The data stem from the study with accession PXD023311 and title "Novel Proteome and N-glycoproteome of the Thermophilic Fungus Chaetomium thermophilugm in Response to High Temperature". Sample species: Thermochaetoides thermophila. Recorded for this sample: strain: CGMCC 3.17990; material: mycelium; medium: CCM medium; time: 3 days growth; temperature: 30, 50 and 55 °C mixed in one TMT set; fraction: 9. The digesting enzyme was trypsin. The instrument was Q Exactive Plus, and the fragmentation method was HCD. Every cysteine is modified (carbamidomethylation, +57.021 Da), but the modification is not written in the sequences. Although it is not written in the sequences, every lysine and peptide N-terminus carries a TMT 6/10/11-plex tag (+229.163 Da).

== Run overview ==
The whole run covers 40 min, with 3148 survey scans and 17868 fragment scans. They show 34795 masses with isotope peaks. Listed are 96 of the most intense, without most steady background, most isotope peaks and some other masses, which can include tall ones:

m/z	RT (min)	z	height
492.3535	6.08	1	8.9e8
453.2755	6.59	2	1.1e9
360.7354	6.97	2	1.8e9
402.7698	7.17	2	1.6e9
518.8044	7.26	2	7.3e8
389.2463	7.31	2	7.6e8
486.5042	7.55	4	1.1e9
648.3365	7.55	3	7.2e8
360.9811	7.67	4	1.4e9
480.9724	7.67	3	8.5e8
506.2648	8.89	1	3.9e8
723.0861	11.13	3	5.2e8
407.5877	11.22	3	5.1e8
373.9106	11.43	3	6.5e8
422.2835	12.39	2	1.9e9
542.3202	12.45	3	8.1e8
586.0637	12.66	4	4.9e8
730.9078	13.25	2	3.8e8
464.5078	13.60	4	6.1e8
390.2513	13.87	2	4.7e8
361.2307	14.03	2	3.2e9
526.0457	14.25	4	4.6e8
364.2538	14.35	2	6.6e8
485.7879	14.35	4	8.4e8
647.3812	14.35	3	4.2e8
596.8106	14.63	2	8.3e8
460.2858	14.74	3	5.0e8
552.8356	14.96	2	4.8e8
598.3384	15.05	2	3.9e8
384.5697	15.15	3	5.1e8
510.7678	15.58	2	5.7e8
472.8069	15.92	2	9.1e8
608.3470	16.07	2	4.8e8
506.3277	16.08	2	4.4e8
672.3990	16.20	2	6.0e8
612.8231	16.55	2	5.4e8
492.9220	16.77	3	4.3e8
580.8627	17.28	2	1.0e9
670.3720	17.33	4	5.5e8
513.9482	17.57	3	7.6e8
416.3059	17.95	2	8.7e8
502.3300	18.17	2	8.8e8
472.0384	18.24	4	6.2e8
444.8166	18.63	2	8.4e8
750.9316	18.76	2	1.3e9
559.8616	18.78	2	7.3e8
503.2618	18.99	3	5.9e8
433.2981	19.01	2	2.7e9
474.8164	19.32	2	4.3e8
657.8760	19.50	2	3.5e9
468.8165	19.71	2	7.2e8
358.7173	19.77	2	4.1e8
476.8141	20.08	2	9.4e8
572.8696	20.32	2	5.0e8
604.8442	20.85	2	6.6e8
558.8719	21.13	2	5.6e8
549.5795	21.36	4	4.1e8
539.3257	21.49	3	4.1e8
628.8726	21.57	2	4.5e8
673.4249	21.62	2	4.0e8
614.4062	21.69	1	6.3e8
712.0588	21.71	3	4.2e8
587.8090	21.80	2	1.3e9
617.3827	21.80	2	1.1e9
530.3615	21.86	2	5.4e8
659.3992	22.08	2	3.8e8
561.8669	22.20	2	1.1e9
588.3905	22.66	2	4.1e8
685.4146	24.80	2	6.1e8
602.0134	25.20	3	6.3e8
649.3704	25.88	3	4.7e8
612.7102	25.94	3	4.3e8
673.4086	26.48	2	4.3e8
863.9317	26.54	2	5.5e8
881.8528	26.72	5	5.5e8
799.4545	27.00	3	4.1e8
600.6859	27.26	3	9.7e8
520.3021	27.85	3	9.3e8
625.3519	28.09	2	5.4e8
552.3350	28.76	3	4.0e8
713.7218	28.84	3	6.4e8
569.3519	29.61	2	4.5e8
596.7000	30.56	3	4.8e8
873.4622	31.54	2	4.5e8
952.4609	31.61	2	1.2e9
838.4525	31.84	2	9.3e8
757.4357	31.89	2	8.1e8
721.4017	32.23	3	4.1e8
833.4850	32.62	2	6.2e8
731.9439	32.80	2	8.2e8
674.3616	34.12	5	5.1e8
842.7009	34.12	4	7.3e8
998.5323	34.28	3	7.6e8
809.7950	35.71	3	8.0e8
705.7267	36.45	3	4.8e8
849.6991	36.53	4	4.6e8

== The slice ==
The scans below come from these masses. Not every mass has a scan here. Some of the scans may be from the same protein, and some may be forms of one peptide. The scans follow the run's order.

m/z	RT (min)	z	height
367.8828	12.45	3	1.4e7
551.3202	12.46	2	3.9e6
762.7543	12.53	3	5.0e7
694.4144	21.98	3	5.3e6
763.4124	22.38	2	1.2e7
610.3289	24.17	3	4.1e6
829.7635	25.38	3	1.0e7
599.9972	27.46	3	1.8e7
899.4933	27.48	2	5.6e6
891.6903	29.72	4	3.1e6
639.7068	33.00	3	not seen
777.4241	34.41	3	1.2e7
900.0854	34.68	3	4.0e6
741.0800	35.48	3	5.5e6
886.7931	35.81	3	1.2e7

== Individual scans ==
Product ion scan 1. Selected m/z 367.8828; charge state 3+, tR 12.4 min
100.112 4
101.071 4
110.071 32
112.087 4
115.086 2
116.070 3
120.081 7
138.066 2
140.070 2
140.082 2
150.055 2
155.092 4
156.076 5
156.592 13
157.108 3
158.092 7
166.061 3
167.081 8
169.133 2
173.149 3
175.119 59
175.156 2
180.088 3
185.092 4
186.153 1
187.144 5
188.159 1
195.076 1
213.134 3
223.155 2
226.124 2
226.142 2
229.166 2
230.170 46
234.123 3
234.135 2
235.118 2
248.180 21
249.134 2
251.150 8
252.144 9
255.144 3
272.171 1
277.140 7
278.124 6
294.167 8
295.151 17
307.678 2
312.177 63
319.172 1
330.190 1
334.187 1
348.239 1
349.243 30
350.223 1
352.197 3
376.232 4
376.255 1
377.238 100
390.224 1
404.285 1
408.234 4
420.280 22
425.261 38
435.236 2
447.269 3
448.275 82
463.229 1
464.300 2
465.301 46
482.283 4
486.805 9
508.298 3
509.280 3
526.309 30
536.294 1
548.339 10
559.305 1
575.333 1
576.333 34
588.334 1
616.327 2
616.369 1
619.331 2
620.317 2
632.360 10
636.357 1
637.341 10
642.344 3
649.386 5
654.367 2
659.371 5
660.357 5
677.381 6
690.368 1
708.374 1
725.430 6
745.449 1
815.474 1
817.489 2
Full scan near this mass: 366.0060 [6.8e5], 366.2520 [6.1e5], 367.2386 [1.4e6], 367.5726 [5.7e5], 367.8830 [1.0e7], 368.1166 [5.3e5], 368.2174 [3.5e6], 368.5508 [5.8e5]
Labelled peaks: 175.119 (y1 +R) | 312.177 (y2 +H) | 156.592 (y2++) | 425.261 (y3 +L) | 213.134 (y3++) | 526.309 (y4 +T) | 654.367 (y5 +Q) | 377.238 (b1 +F) | 448.275 (b2 +A) | 576.333 (b3 +Q) | 677.381 (b4 +T) | 157.108 (y1-H2O) | 158.092 (y1-NH3) | 294.167 (y2-H2O) | 295.151 (y2-NH3) | 408.234 (y3-NH3) | 508.298 (y4-H2O) | 509.280 (y4-NH3) | 255.144 (y4-NH3++) | 636.357 (y5-H2O) | 637.341 (y5-NH3) | 319.172 (y5-NH3++) | 708.374 (y6-NH3) | 559.305 (b3-NH3) | 659.371 (b4-H2O) | 660.357 (b4-NH3) | 349.243 (a1) | 420.280 (a2) | 548.339 (a3) | 649.386 (a4) | 223.155 (LH-CO internal) | 251.150 (LH internal) | 334.187 (TLH-H2O internal) | 352.197 (TLH internal) | 101.071 (Q immonium) | 110.071 (H immonium) | 112.087 (R-NH3 immonium) | 120.081 (F immonium) | 230.170 (intact tag)
Likeliest peptide: FAQTLHR (high, 99%)
Source protein: Protein-serine/threonine kinase (CTHT_0013820, G0S1J5, Chaetomium thermophilum)

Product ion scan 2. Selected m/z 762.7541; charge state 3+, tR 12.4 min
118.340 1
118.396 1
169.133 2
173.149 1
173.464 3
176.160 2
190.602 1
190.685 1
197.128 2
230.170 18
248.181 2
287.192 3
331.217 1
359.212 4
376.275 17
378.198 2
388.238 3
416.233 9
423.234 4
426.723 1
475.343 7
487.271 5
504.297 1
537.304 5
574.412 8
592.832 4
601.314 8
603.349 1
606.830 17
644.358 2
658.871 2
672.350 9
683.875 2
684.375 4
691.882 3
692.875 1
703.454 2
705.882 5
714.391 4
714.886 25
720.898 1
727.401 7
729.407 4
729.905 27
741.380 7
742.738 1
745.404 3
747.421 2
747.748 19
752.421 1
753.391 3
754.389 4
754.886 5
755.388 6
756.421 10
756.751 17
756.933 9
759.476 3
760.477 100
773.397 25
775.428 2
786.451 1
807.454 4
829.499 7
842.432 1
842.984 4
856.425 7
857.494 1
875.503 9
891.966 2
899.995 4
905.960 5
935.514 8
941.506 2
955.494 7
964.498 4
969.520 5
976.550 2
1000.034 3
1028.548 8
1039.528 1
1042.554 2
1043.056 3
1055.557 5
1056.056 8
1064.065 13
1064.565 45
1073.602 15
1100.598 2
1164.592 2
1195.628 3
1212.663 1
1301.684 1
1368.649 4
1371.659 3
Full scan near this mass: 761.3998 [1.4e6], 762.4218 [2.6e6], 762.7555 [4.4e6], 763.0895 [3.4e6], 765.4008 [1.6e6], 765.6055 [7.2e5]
Labelled peaks: 376.275 (y1 +K) | 475.343 (y2 +V) | 574.412 (y3 +V) | 703.454 (y4 +E) | 760.477 (y5 +G) | 875.503 (y6 +N(+0.98)) | 976.550 (y7 +T) | 1073.602 (y8 +P) | 537.304 (y8++) | 658.871 (y10++ +SR) | 756.933 (y12++ +PV) | 807.454 (y13++ +T) | 899.995 (y15++ +NA) | 935.514 (y16++ +A) | 1000.034 (y17++ +E) | 287.192 (b1 +G) | 416.233 (b2 +E) | 487.271 (b3 +A) | 601.314 (b4 +N) | 672.350 (b5 +A) | 773.397 (b6 +T) | 969.520 (b8 +PV) | 1212.663 (b10 +SR) | 606.830 (b10++) | 705.882 (b12++ +PT) | 856.425 (b15++ +N(+0.98)GE) | 905.960 (b16++ +V) | 955.494 (b17++ +V) | 857.494 (y6-H2O) | 755.388 (b6-H2O) | 1039.528 (b9-NH3) | 1195.628 (b10-NH3) | 754.389 (b13-H2O++) | 754.886 (b13-NH3++) | 388.238 (a2) | 644.358 (a5) | 745.404 (a6) | 756.421 (precursor-H2O+++) | 756.751 (precursor-NH3+++) | 169.133 (PV-CO internal) | 197.128 (PV internal) | 230.170 (intact tag)
Likeliest peptide: GEANATPVSRPTN(+0.98)GEVVK picked at isotope +1 (fairly high, 90%)
Source protein: 1-acyl-sn-glycerol-3-phosphate acyltransferase (CTHT_0070190, G0SHJ0, Chaetomium thermophilum)

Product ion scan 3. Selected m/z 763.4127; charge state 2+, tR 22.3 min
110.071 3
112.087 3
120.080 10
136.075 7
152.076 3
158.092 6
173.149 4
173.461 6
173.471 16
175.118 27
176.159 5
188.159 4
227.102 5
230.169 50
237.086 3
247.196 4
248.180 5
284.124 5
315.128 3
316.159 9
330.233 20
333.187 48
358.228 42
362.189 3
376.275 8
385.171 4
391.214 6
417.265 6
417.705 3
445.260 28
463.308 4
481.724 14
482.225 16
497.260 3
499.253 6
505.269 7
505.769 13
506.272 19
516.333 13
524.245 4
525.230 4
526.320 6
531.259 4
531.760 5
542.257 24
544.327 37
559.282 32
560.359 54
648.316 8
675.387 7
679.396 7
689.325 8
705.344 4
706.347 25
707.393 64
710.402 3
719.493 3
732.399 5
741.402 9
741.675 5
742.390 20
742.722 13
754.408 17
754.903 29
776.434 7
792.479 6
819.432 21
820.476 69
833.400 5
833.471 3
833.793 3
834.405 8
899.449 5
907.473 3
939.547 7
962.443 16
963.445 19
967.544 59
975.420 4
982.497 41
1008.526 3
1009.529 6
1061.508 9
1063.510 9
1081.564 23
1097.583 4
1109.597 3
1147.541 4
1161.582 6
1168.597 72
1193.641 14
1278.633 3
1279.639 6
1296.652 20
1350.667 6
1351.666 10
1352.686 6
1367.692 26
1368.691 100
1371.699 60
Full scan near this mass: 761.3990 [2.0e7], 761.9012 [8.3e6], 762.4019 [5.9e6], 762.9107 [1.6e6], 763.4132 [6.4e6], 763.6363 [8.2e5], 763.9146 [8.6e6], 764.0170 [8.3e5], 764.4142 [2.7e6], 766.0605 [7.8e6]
Labelled peaks: 175.118 (y1 +R) | 333.187 (y3 +GT) | 559.282 (y5 +PE) | 706.347 (y6 +F) | 819.432 (y7 +I) | 982.497 (y8 +Y) | 1081.564 (y9 +V) | 1168.597 (y10 +S) | 358.228 (b1 +Q) | 445.260 (b2 +S) | 544.327 (b3 +V) | 707.393 (b4 +Y) | 820.476 (b5 +I) | 967.544 (b6 +F) | 1193.641 (b8 +PE) | 158.092 (y1-NH3) | 316.159 (y3-NH3) | 542.257 (y5-NH3) | 689.325 (y6-NH3) | 526.320 (b3-H2O) | 330.233 (a1) | 417.265 (a2) | 516.333 (a3) | 679.396 (a4) | 792.479 (a5) | 939.547 (a6) | 754.408 (precursor-H2O++) | 754.903 (precursor-NH3++) | 227.102 (PE internal) | 284.124 (PEG internal) | 385.171 (PEGT internal) | 112.087 (R-NH3 immonium) | 120.080 (F immonium) | 136.075 (Y immonium) | 230.169 (intact tag)
Likeliest peptide: QSVYIFPEGTR (high, 99%)
Source protein: 1-acyl-sn-glycerol-3-phosphate acyltransferase (CTHT_0070190, G0SHJ0, Chaetomium thermophilum)

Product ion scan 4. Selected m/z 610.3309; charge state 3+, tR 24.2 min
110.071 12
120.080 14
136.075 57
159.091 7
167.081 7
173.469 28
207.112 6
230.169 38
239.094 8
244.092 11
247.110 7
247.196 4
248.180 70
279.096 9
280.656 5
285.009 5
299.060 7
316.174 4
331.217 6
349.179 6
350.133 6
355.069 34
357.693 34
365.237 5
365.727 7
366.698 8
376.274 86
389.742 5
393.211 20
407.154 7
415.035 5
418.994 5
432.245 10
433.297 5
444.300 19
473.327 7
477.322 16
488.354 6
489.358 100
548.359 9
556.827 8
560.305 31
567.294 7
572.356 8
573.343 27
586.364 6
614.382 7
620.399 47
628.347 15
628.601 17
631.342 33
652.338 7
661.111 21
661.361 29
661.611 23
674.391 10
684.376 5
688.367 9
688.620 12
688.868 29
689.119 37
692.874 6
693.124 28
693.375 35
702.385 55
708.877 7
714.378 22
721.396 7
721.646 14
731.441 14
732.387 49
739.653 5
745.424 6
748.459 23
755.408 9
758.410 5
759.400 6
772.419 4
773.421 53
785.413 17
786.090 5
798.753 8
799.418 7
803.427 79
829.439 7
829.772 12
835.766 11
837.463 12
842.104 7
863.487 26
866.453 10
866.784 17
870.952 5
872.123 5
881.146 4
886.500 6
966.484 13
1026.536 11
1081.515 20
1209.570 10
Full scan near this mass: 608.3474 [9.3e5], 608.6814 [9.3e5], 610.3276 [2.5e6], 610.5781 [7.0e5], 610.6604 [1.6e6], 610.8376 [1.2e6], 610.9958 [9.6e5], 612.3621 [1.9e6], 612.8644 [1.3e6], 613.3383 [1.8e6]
Labelled peaks: 376.274 (y1 +K) | 489.358 (y2 +L) | 620.399 (y3 +M) | 748.459 (y4 +Q) | 863.487 (y5 +D) | 1026.536 (y6 +Y) | 432.245 (b2 +MA) | 560.305 (b3 +Q) | 631.342 (b4 +A) | 732.387 (b5 +T) | 803.427 (b6 +A) | 966.484 (b7 +Y) | 1081.515 (b8 +D) | 1209.570 (b9 +Q) | 714.378 (b5-H2O) | 785.413 (b6-H2O) | 350.133 (AYD internal) | 407.154 (YDQ internal) | 136.075 (Y immonium) | 230.169 (intact tag)
Likeliest peptide: MAQATAYDQMLK (fairly high, 90%)
Source protein: Dienelactone hydrolase domain-containing protein (CTHT_0051420, G0SDD7, Chaetomium thermophilum)

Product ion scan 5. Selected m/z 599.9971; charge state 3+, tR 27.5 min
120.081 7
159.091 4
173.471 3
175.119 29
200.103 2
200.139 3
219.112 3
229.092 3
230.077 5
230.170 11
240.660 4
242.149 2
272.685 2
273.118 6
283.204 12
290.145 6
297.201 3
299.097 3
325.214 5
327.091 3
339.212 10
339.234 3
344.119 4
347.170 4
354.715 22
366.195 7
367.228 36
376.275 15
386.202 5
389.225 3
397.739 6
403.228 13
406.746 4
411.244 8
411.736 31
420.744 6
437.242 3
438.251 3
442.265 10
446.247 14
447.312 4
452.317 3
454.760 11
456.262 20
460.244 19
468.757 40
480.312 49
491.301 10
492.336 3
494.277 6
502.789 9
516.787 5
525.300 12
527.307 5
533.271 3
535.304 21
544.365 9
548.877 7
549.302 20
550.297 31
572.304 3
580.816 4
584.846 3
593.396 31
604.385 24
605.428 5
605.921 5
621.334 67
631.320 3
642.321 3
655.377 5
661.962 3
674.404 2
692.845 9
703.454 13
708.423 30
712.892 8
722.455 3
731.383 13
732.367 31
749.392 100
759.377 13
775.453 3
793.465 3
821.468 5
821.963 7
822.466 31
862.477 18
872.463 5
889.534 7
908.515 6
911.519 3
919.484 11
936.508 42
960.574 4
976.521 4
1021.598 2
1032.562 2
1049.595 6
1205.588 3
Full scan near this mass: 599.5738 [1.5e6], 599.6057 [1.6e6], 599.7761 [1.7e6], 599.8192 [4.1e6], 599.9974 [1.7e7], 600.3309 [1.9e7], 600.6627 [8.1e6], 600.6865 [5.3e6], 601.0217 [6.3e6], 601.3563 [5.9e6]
Labelled peaks: 175.119 (y1 +R) | 290.145 (y2 +D) | 403.228 (y3 +L) | 550.297 (y4 +F) | 621.334 (y5 +A) | 749.392 (y6 +Q) | 862.477 (y7 +I) | 976.521 (y8 +N) | 1205.588 (y10 +DN) | 367.228 (b1 +H) | 480.312 (b2 +L) | 240.660 (b2++) | 593.396 (b3 +I) | 297.201 (b3++) | 708.423 (b4 +D) | 354.715 (b4++) | 822.466 (b5 +N) | 411.736 (b5++) | 936.508 (b6 +N) | 468.757 (b6++) | 1049.595 (b7 +I) | 525.300 (b7++) | 273.118 (y2-NH3) | 386.202 (y3-NH3) | 533.271 (y4-NH3) | 731.383 (y6-H2O) | 732.367 (y6-NH3) | 366.195 (y6-H2O++) | 919.484 (b6-NH3) | 460.244 (b6-NH3++) | 1032.562 (b7-NH3) | 516.787 (b7-NH3++) | 580.816 (b8-NH3++) | 339.234 (a1) | 452.317 (a2) | 908.515 (a6) | 1021.598 (a7) | 200.103 (QA internal) | 219.112 (AF internal) | 229.092 (NN internal) | 230.077 (DN internal) | 242.149 (IQ internal) | 344.119 (DNN internal) | 347.170 (QAF internal) | 120.081 (F immonium) | 230.170 (intact tag)
Likeliest peptide: HLIDNNIQAFLDR (high, 99%)
Source protein: Protein-serine/threonine kinase (CTHT_0013820, G0S1J5, Chaetomium thermophilum)

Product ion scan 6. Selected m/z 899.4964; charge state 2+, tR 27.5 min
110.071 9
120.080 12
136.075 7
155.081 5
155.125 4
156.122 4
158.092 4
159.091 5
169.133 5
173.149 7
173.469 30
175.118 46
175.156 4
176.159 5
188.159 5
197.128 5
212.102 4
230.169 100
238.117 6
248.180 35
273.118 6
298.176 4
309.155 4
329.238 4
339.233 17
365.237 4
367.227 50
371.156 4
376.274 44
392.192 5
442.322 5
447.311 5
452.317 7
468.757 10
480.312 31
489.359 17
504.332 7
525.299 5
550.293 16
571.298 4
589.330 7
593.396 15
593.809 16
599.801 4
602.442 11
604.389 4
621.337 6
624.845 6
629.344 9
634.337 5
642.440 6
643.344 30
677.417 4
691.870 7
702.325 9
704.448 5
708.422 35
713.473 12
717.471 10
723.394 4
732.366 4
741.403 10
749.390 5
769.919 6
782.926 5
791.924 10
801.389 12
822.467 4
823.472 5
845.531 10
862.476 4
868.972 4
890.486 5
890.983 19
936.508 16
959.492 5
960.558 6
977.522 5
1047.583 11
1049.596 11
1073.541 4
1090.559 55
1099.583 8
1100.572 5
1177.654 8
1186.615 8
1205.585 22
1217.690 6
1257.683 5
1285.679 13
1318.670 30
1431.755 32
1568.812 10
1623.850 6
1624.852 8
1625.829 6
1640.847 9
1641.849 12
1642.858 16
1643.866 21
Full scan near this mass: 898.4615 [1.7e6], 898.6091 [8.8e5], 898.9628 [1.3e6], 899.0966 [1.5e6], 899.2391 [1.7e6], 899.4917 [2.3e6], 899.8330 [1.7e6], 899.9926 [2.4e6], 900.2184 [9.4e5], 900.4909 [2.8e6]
Same neutral mass as scan 5, in a different charge state and at about the same time. The peaks in common include that scan's b7, b7++, y1, y4, y5, y6, y7 and y10.
Labelled peaks: 175.118 (y1 +R) | 550.293 (y4 +FLD) | 621.337 (y5 +A) | 749.390 (y6 +Q) | 862.476 (y7 +I) | 1090.559 (y9 +NN) | 1205.585 (y10 +D) | 1318.670 (y11 +I) | 1431.755 (y12 +L) | 367.227 (b1 +H) | 480.312 (b2 +L) | 593.396 (b3 +I) | 708.422 (b4 +D) | 822.467 (b5 +N) | 936.508 (b6 +N) | 468.757 (b6++) | 1049.596 (b7 +I) | 525.299 (b7++) | 1177.654 (b8 +Q) | 589.330 (b8++) | 624.845 (b9++ +A) | 1623.850 (b12 +FLD) | 158.092 (y1-NH3) | 273.118 (y2-NH3) | 732.366 (y6-NH3) | 959.492 (y8-NH3) | 1073.541 (y9-NH3) | 339.233 (a1) | 452.317 (a2) | 890.486 (precursor-H2O++) | 890.983 (precursor-NH3++) | 110.071 (H immonium) | 120.080 (F immonium) | 230.169 (intact tag) | 823.472 (b5 iso1) | 1624.852 (b12 iso1)
Likeliest peptide: HLIDNNIQAFLDR (high, 99%)
Source protein: Protein-serine/threonine kinase (CTHT_0013820, G0S1J5, Chaetomium thermophilum)

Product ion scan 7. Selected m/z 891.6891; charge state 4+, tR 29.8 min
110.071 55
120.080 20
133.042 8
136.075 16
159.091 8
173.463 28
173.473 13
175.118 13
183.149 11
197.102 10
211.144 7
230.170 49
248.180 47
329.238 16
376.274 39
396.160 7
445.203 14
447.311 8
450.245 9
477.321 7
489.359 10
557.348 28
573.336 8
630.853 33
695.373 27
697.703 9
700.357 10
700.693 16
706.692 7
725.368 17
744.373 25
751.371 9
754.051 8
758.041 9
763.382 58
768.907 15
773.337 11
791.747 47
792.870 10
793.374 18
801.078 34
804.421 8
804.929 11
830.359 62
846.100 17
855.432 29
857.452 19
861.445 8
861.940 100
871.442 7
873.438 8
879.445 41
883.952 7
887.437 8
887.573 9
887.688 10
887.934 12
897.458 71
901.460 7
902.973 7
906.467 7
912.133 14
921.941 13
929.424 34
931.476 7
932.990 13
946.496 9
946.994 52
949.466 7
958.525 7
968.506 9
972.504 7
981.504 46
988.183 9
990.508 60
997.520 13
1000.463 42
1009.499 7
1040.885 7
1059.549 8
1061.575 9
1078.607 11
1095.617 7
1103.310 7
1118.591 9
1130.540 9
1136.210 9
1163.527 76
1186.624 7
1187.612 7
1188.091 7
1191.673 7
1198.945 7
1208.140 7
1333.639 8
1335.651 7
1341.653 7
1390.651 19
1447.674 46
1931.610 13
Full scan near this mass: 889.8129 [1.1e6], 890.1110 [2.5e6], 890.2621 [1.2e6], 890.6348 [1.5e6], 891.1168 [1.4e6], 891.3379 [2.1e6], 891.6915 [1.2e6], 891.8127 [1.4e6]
Labelled peaks: 175.118 (y1 +R) | 450.245 (y4 +FGA) | 773.337 (y6 +YC) | 830.359 (y7 +G) | 929.424 (y8 +V) | 1000.463 (y9 +A) | 1163.527 (y10 +Y) | 1333.639 (y12 +GI) | 1390.651 (y13 +G) | 1447.674 (y14 +G) | 792.870 (y15++ +H) | 329.238 (b1 +V) | 557.348 (b3 +ID) | 573.336 (b6++ +ACK) | 630.853 (b7++ +D) | 695.373 (b8++ +E) | 768.907 (b9++ +F) | 804.421 (b10++ +A) | 861.940 (b11++ +D) | 897.458 (b12++ +A) | 946.994 (b13++ +V) | 990.508 (b14++ +S) | 725.368 (b16+++ +HG) | 744.373 (b17+++ +G) | 763.382 (b18+++ +G) | 801.078 (b19+++ +I) | 855.432 (b20+++ +Y) | 912.133 (b22+++ +AV) | 1130.540 (b28+++) | 981.504 (b14-H2O++) | 887.437 (precursor-NH3++++) | 110.071 (H immonium) | 120.080 (F immonium) | 133.042 (C(cam) immonium) | 136.075 (Y immonium) | 230.170 (intact tag) | 793.374 (y15++ iso1) | 804.929 (b10++ iso1) | 887.688 (precursor-NH3++++ iso1) | 887.934 (precursor-NH3++++ iso2)
Likeliest peptide: VIDACKDEFADAVSHGGGIYAVGYCFGAR (high, 99%)
Source protein: Dienelactone hydrolase domain-containing protein (CTHT_0051420, G0SDD7, Chaetomium thermophilum)

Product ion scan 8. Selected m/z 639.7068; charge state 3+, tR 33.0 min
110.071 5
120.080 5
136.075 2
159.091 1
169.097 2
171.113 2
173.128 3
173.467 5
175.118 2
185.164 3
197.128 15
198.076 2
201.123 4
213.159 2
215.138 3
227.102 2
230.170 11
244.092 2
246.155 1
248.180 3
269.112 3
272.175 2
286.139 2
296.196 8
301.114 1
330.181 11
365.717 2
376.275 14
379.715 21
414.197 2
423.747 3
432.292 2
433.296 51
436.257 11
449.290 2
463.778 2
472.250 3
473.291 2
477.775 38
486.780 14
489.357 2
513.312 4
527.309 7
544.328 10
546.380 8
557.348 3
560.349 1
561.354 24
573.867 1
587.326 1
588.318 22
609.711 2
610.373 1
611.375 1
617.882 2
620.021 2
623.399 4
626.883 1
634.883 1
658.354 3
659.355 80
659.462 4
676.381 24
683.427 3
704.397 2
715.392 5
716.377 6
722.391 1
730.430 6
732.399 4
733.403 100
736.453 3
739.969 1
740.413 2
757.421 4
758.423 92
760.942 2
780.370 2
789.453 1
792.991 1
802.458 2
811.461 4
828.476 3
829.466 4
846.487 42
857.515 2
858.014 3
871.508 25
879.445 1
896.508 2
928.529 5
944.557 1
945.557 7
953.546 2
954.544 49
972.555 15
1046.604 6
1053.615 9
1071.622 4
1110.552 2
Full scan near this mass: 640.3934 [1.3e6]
Labelled peaks: 376.275 (y1 +K) | 433.296 (y2 +G) | 561.354 (y3 +Q) | 676.381 (y4 +N(+0.98)) | 733.403 (y5 +G) | 846.487 (y6 +L) | 423.747 (y6++) | 945.557 (y7 +V) | 1046.604 (y8 +T) | 473.291 (b3 +SGV) | 588.318 (b4 +D) | 659.355 (b5 +A) | 758.423 (b6 +V) | 871.508 (b7 +L) | 972.555 (b8 +T) | 1071.622 (b9 +V) | 544.328 (y3-NH3) | 330.181 (y4-NH3++) | 716.377 (y5-NH3) | 829.466 (y6-NH3) | 928.529 (y7-NH3) | 740.413 (b6-H2O) | 954.544 (b8-H2O) | 1053.615 (b9-H2O) | 730.430 (a6) | 944.557 (a8) | 171.113 (AV internal) | 173.128 (TV-CO internal) | 185.164 (VL-CO internal) | 197.128 (LT-H2O internal) | 201.123 (TV internal) | 213.159 (VL internal) | 215.138 (LT internal) | 244.092 (N(+0.98)Q internal) | 286.139 (VDA internal) | 301.114 (GN(+0.98)Q internal) | 414.197 (LGN(+0.98)Q internal) | 230.170 (intact tag)
Likeliest peptide: SGVDAVLTVLGN(+0.98)QGK (high, 98%)
Source protein: Peroxiredoxin AHP1 (AHP1, G0S1P8, Chaetomium thermophilum)

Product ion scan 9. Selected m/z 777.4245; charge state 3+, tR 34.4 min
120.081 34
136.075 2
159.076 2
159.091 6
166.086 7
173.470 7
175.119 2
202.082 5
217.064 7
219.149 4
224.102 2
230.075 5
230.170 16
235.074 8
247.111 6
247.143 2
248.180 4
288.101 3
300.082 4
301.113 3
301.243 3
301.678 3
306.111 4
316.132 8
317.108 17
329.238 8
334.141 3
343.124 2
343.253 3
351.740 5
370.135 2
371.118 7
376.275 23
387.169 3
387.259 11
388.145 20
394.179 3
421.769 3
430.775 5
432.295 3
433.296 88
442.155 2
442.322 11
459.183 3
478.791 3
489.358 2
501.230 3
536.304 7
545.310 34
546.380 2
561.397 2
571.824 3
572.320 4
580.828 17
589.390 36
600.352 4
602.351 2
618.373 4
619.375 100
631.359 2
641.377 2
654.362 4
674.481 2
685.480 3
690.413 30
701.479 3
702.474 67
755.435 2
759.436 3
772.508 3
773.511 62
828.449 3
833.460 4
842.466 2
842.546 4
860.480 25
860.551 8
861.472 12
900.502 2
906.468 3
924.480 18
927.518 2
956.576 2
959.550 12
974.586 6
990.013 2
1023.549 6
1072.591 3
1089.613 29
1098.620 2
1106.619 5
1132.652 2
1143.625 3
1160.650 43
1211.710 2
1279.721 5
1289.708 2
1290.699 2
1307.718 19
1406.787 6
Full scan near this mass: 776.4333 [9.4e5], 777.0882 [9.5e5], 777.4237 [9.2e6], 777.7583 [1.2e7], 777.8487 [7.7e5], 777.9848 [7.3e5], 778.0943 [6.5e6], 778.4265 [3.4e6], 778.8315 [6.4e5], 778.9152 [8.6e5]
Labelled peaks: 376.275 (y1 +K) | 433.296 (y2 +G) | 619.375 (y3 +W) | 690.413 (y4 +A) | 924.480 (y6 +M(+15.99)S) | 1023.549 (y7 +V) | 329.238 (b1 +V) | 442.322 (b2 +L) | 589.390 (b3 +F) | 702.474 (b4 +I) | 773.511 (b5 +A) | 860.551 (b6 +S) | 974.586 (b7 +N) | 1089.613 (b8 +D) | 1160.650 (b9 +A) | 1307.718 (b10 +F) | 1406.787 (b11 +V) | 602.351 (y3-NH3) | 301.678 (y3-NH3++) | 759.436 (y5-H2O) | 860.480 (y6-CH4SO) | 906.468 (y6-H2O) | 959.550 (y7-CH4SO) | 1106.619 (y8-CH4SO) | 956.576 (b7-H2O) | 1072.591 (b8-NH3) | 1143.625 (b9-NH3) | 1289.708 (b10-H2O) | 1290.699 (b10-NH3) | 301.243 (a1) | 561.397 (a3) | 674.481 (a4) | 1132.652 (a9) | 1279.721 (a10) | 159.076 (AS internal) | 202.082 (SN internal) | 217.064 (M(+15.99)S-H2O internal) | 219.149 (FV-CO internal) | 230.075 (ND internal) | 235.074 (M(+15.99)S internal) | 247.111 (VM(+15.99) internal) | 247.143 (FV internal) | 288.101 (M(+15.99)SA-H2O internal) | 301.113 (NDA internal) | 306.111 (M(+15.99)SA internal) | 317.108 (SND internal) | 334.141 (DAF internal) | 388.145 (ASND internal) | 394.179 (FVM(+15.99) internal) | 120.081 (F immonium) | 159.091 (W immonium) | 230.170 (intact tag)
Likeliest peptide: VLFIASNDAFVM(+15.99)SAWGK (high, 99%)
Source protein: Peroxiredoxin AHP1 (AHP1, G0S1P8, Chaetomium thermophilum)

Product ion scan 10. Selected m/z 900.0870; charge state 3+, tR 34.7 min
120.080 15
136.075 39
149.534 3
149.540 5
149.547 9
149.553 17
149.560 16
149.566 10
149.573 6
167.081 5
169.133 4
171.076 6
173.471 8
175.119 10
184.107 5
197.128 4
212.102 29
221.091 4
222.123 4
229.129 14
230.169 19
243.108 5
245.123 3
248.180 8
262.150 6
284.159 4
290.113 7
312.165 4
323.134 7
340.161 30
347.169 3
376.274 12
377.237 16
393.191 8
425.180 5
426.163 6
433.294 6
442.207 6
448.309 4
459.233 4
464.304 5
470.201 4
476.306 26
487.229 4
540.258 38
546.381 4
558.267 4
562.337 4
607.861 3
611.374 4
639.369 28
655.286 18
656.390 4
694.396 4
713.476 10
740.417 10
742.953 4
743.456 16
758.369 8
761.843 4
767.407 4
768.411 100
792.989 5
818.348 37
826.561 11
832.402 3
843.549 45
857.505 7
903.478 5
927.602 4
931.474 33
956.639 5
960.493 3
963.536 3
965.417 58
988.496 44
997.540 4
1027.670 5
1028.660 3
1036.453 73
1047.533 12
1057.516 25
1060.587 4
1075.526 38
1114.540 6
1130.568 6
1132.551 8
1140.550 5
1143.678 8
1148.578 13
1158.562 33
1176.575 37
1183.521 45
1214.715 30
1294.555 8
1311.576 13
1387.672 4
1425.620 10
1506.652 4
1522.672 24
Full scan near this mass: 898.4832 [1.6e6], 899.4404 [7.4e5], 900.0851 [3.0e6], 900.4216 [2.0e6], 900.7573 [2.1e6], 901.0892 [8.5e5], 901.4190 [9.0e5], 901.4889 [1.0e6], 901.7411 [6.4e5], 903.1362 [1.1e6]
Labelled peaks: 175.119 (y1 +R) | 262.150 (y2 +S) | 393.191 (y3 +M) | 540.258 (y4 +F) | 655.286 (y5 +D) | 818.348 (y6 +Y) | 965.417 (y7 +F) | 1036.453 (y8 +A) | 1183.521 (y9 +F) | 1311.576 (y10 +Q) | 1425.620 (y11 +N) | 1522.672 (y12 +P) | 761.843 (y12++) | 377.237 (b1 +F) | 476.306 (b2 +V) | 639.369 (b3 +Y) | 768.411 (b4 +E) | 931.474 (b5 +Y) | 988.496 (b6 +G) | 1075.526 (b7 +S) | 1176.575 (b8 +T) | 1387.672 (b10 +PN) | 245.123 (y2-NH3) | 1294.555 (y10-NH3) | 1057.516 (b7-H2O) | 1158.562 (b8-H2O) | 448.309 (a2) | 611.374 (a3) | 740.417 (a4) | 903.478 (a5) | 1047.533 (a7) | 1148.578 (a8) | 184.107 (PN-CO internal) | 212.102 (PN internal) | 221.091 (YG internal) | 243.108 (NQ internal) | 340.161 (PNQ internal) | 347.169 (QFA internal) | 426.163 (FYD internal) | 487.229 (PNQF internal) | 558.267 (PNQFA internal) | 120.080 (F immonium) | 136.075 (Y immonium) | 230.169 (intact tag)
Likeliest peptide: FVYEYGSTPNQFAFYDFMSR (high, 99%)
Source protein: NAD-specific glutamate dehydrogenase (CTHT_0027020, G0S6V6, Chaetomium thermophilum)

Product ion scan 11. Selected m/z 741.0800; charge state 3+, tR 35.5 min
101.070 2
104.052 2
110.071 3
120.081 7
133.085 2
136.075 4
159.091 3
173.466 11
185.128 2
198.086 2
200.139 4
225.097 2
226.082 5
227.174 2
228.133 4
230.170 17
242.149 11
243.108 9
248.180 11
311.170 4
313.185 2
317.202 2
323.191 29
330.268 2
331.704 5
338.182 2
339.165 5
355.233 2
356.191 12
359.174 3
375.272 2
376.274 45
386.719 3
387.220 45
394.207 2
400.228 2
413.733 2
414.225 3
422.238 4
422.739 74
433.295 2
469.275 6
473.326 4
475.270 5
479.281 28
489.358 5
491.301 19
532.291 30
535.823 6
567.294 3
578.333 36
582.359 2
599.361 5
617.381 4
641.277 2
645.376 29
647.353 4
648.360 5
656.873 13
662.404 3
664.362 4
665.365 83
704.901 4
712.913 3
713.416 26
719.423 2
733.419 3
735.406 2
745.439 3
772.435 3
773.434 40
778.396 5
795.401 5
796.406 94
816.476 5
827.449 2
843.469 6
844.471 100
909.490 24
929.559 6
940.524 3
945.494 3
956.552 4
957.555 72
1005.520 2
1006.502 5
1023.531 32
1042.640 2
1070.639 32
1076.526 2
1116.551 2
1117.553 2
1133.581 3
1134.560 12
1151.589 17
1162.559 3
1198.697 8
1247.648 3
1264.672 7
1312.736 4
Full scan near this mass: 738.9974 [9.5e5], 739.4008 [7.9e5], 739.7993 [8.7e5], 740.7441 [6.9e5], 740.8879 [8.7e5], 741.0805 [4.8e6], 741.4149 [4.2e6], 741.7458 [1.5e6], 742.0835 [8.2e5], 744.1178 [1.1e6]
Labelled peaks: 376.274 (y1 +K) | 491.301 (y2 +D) | 578.333 (y3 +S) | 665.365 (y4 +S) | 796.406 (y5 +M) | 909.490 (y6 +L) | 1023.531 (y7 +N) | 1151.589 (y8 +Q) | 1264.672 (y9 +L) | 317.202 (b1 +S) | 475.270 (b3 +SA) | 532.291 (b4 +G) | 645.376 (b5 +L) | 773.434 (b6 +Q) | 844.471 (b7 +A) | 957.555 (b8 +L) | 1070.639 (b9 +L) | 1198.697 (b10 +Q) | 1312.736 (b11 +N) | 647.353 (y4-H2O) | 778.396 (y5-H2O) | 1005.520 (y7-H2O) | 1006.502 (y7-NH3) | 1133.581 (y8-H2O) | 1134.560 (y8-NH3) | 567.294 (y8-H2O++) | 1247.648 (y9-NH3) | 827.449 (b7-NH3) | 940.524 (b8-NH3) | 617.381 (a5) | 745.439 (a6) | 816.476 (a7) | 929.559 (a8) | 1042.640 (a9) | 735.406 (precursor-NH3+++) | 185.128 (AL internal) | 200.139 (NL-CO internal) | 227.174 (LL internal) | 228.133 (NL internal) | 242.149 (LQ internal) | 243.108 (QN internal) | 313.185 (LQA internal) | 355.233 (LLQ internal) | 356.191 (LQN internal) | 359.174 (NLM internal) | 469.275 (LLQN internal) | 101.070 (Q immonium) | 104.052 (M immonium) | 230.170 (intact tag)
Likeliest peptide: SSAGLQALLQNLMSSDK (high, 99%)
Source protein: SWR1-complex protein 4 (CTHT_0045120, G0S9A4, Chaetomium thermophilum)

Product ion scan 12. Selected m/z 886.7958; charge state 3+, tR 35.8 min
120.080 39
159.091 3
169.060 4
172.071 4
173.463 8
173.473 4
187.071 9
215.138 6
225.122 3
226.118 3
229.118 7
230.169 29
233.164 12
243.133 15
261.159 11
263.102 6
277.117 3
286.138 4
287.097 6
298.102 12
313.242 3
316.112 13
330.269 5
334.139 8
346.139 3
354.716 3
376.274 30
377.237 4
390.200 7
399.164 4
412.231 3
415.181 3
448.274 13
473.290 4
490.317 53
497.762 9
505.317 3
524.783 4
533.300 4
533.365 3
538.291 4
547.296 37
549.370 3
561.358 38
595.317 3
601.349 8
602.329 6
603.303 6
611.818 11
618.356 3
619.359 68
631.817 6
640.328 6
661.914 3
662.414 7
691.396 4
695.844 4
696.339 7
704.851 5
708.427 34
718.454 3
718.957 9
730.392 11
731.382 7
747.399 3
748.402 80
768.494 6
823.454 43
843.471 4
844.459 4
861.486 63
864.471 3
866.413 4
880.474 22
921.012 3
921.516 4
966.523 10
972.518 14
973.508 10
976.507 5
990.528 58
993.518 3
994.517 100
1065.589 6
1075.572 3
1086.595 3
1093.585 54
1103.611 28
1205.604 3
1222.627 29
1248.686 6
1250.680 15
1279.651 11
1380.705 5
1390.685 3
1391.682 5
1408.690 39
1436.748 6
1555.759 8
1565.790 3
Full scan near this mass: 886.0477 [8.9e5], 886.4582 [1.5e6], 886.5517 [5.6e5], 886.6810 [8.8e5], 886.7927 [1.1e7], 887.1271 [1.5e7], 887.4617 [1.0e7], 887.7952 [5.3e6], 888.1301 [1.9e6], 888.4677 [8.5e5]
Labelled peaks: 376.274 (y1 +K) | 490.317 (y2 +N) | 619.359 (y3 +E) | 748.402 (y4 +E) | 861.486 (y5 +L) | 990.528 (y6 +E) | 1103.611 (y7 +L) | 1250.680 (y8 +F) | 1436.748 (y10 +GE) | 1565.790 (y11 +E) | 377.237 (b1 +F) | 448.274 (b2 +A) | 561.358 (b3 +L) | 708.427 (b4 +F) | 823.454 (b5 +D) | 880.474 (b6 +G) | 994.517 (b7 +N) | 1093.585 (b8 +V) | 1222.627 (b9 +E) | 1279.651 (b10 +G) | 1408.690 (b11 +E) | 1555.759 (b12 +F) | 473.290 (y2-NH3) | 601.349 (y3-H2O) | 602.329 (y3-NH3) | 730.392 (y4-H2O) | 731.382 (y4-NH3) | 843.471 (y5-H2O) | 844.459 (y5-NH3) | 972.518 (y6-H2O) | 973.508 (y6-NH3) | 1086.595 (y7-NH3) | 976.507 (b7-H2O) | 1075.572 (b8-H2O) | 1205.604 (b9-NH3) | 1390.685 (b11-H2O) | 533.365 (a3) | 966.523 (a7) | 1065.589 (a8) | 169.060 (EG-H2O internal) | 172.071 (GN internal) | 187.071 (EG internal) | 215.138 (LE-CO internal) | 225.122 (LE-H2O internal) | 229.118 (VE internal) | 233.164 (LF-CO internal) | 243.133 (LE internal) | 261.159 (LF internal) | 263.102 (FD internal) | 277.117 (EF internal) | 286.138 (VEG internal) | 287.097 (DGN internal) | 298.102 (EGE-H2O internal) | 316.112 (EGE internal) | 334.139 (GEF internal) | 390.200 (EFL internal) | 415.181 (VEGE internal) | 120.080 (F immonium) | 230.169 (intact tag) | 1391.682 (b11-H2O iso1)
Likeliest peptide: FALFDGNVEGEFLELEENK (high, 99%)
Source protein: Putative chaperone binding protein (CTHT_0043630, G0S8W2, Chaetomium thermophilum)

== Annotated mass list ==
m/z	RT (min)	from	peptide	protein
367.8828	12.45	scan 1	FAQTLHR	Protein-serine/threonine kinase (G0S1J5)
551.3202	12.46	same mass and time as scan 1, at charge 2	FAQTLHR	Protein-serine/threonine kinase (G0S1J5)
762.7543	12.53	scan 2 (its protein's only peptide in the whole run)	GEANATPVSRPTN(+0.98)GEVVK picked at isotope +1	1-acyl-sn-glycerol-3-phosphate acyltransferase (G0SHJ0) (rests on one peptide)
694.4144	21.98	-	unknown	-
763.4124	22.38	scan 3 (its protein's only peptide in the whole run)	QSVYIFPEGTR	1-acyl-sn-glycerol-3-phosphate acyltransferase (G0SHJ0) (rests on one peptide)
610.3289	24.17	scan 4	MAQATAYDQMLK	Dienelactone hydrolase domain-containing protein (G0SDD7)
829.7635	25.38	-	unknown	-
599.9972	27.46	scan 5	HLIDNNIQAFLDR	Protein-serine/threonine kinase (G0S1J5)
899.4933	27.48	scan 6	HLIDNNIQAFLDR	Protein-serine/threonine kinase (G0S1J5)
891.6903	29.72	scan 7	VIDACKDEFADAVSHGGGIYAVGYCFGAR	Dienelactone hydrolase domain-containing protein (G0SDD7)
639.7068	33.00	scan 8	SGVDAVLTVLGN(+0.98)QGK	AHP1
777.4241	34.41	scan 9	VLFIASNDAFVM(+15.99)SAWGK	AHP1
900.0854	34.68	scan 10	FVYEYGSTPNQFAFYDFMSR	NAD-specific glutamate dehydrogenase (G0S6V6)
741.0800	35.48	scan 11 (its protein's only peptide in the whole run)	SSAGLQALLQNLMSSDK	SWR1-complex protein 4 (G0S9A4) (rests on one peptide)
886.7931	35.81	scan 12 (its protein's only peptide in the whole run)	FALFDGNVEGEFLELEENK	Putative chaperone binding protein (G0S8W2) (rests on one peptide)

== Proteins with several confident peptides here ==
- Scans 1, 5 and 6: 2 peptides of Protein-serine/threonine kinase (CTHT_0013820, G0S1J5, Chaetomium thermophilum). These scans cover residues 203-209 and 235-247 of its 464 residues.
- Scans 2 and 3: 2 peptides of 1-acyl-sn-glycerol-3-phosphate acyltransferase (CTHT_0070190, G0SHJ0, Chaetomium thermophilum). These scans cover residues 176-186 and 278-295 of its 305 residues.
- Scans 4 and 7: 2 peptides of Dienelactone hydrolase domain-containing protein (CTHT_0051420, G0SDD7, Chaetomium thermophilum). These scans cover residues 175-203 and 323-334 of its 339 residues.
- Scans 8 and 9: 2 peptides of Peroxiredoxin AHP1 (AHP1, G0S1P8, Chaetomium thermophilum). These scans cover residues 83-99 and 157-171 of its 172 residues.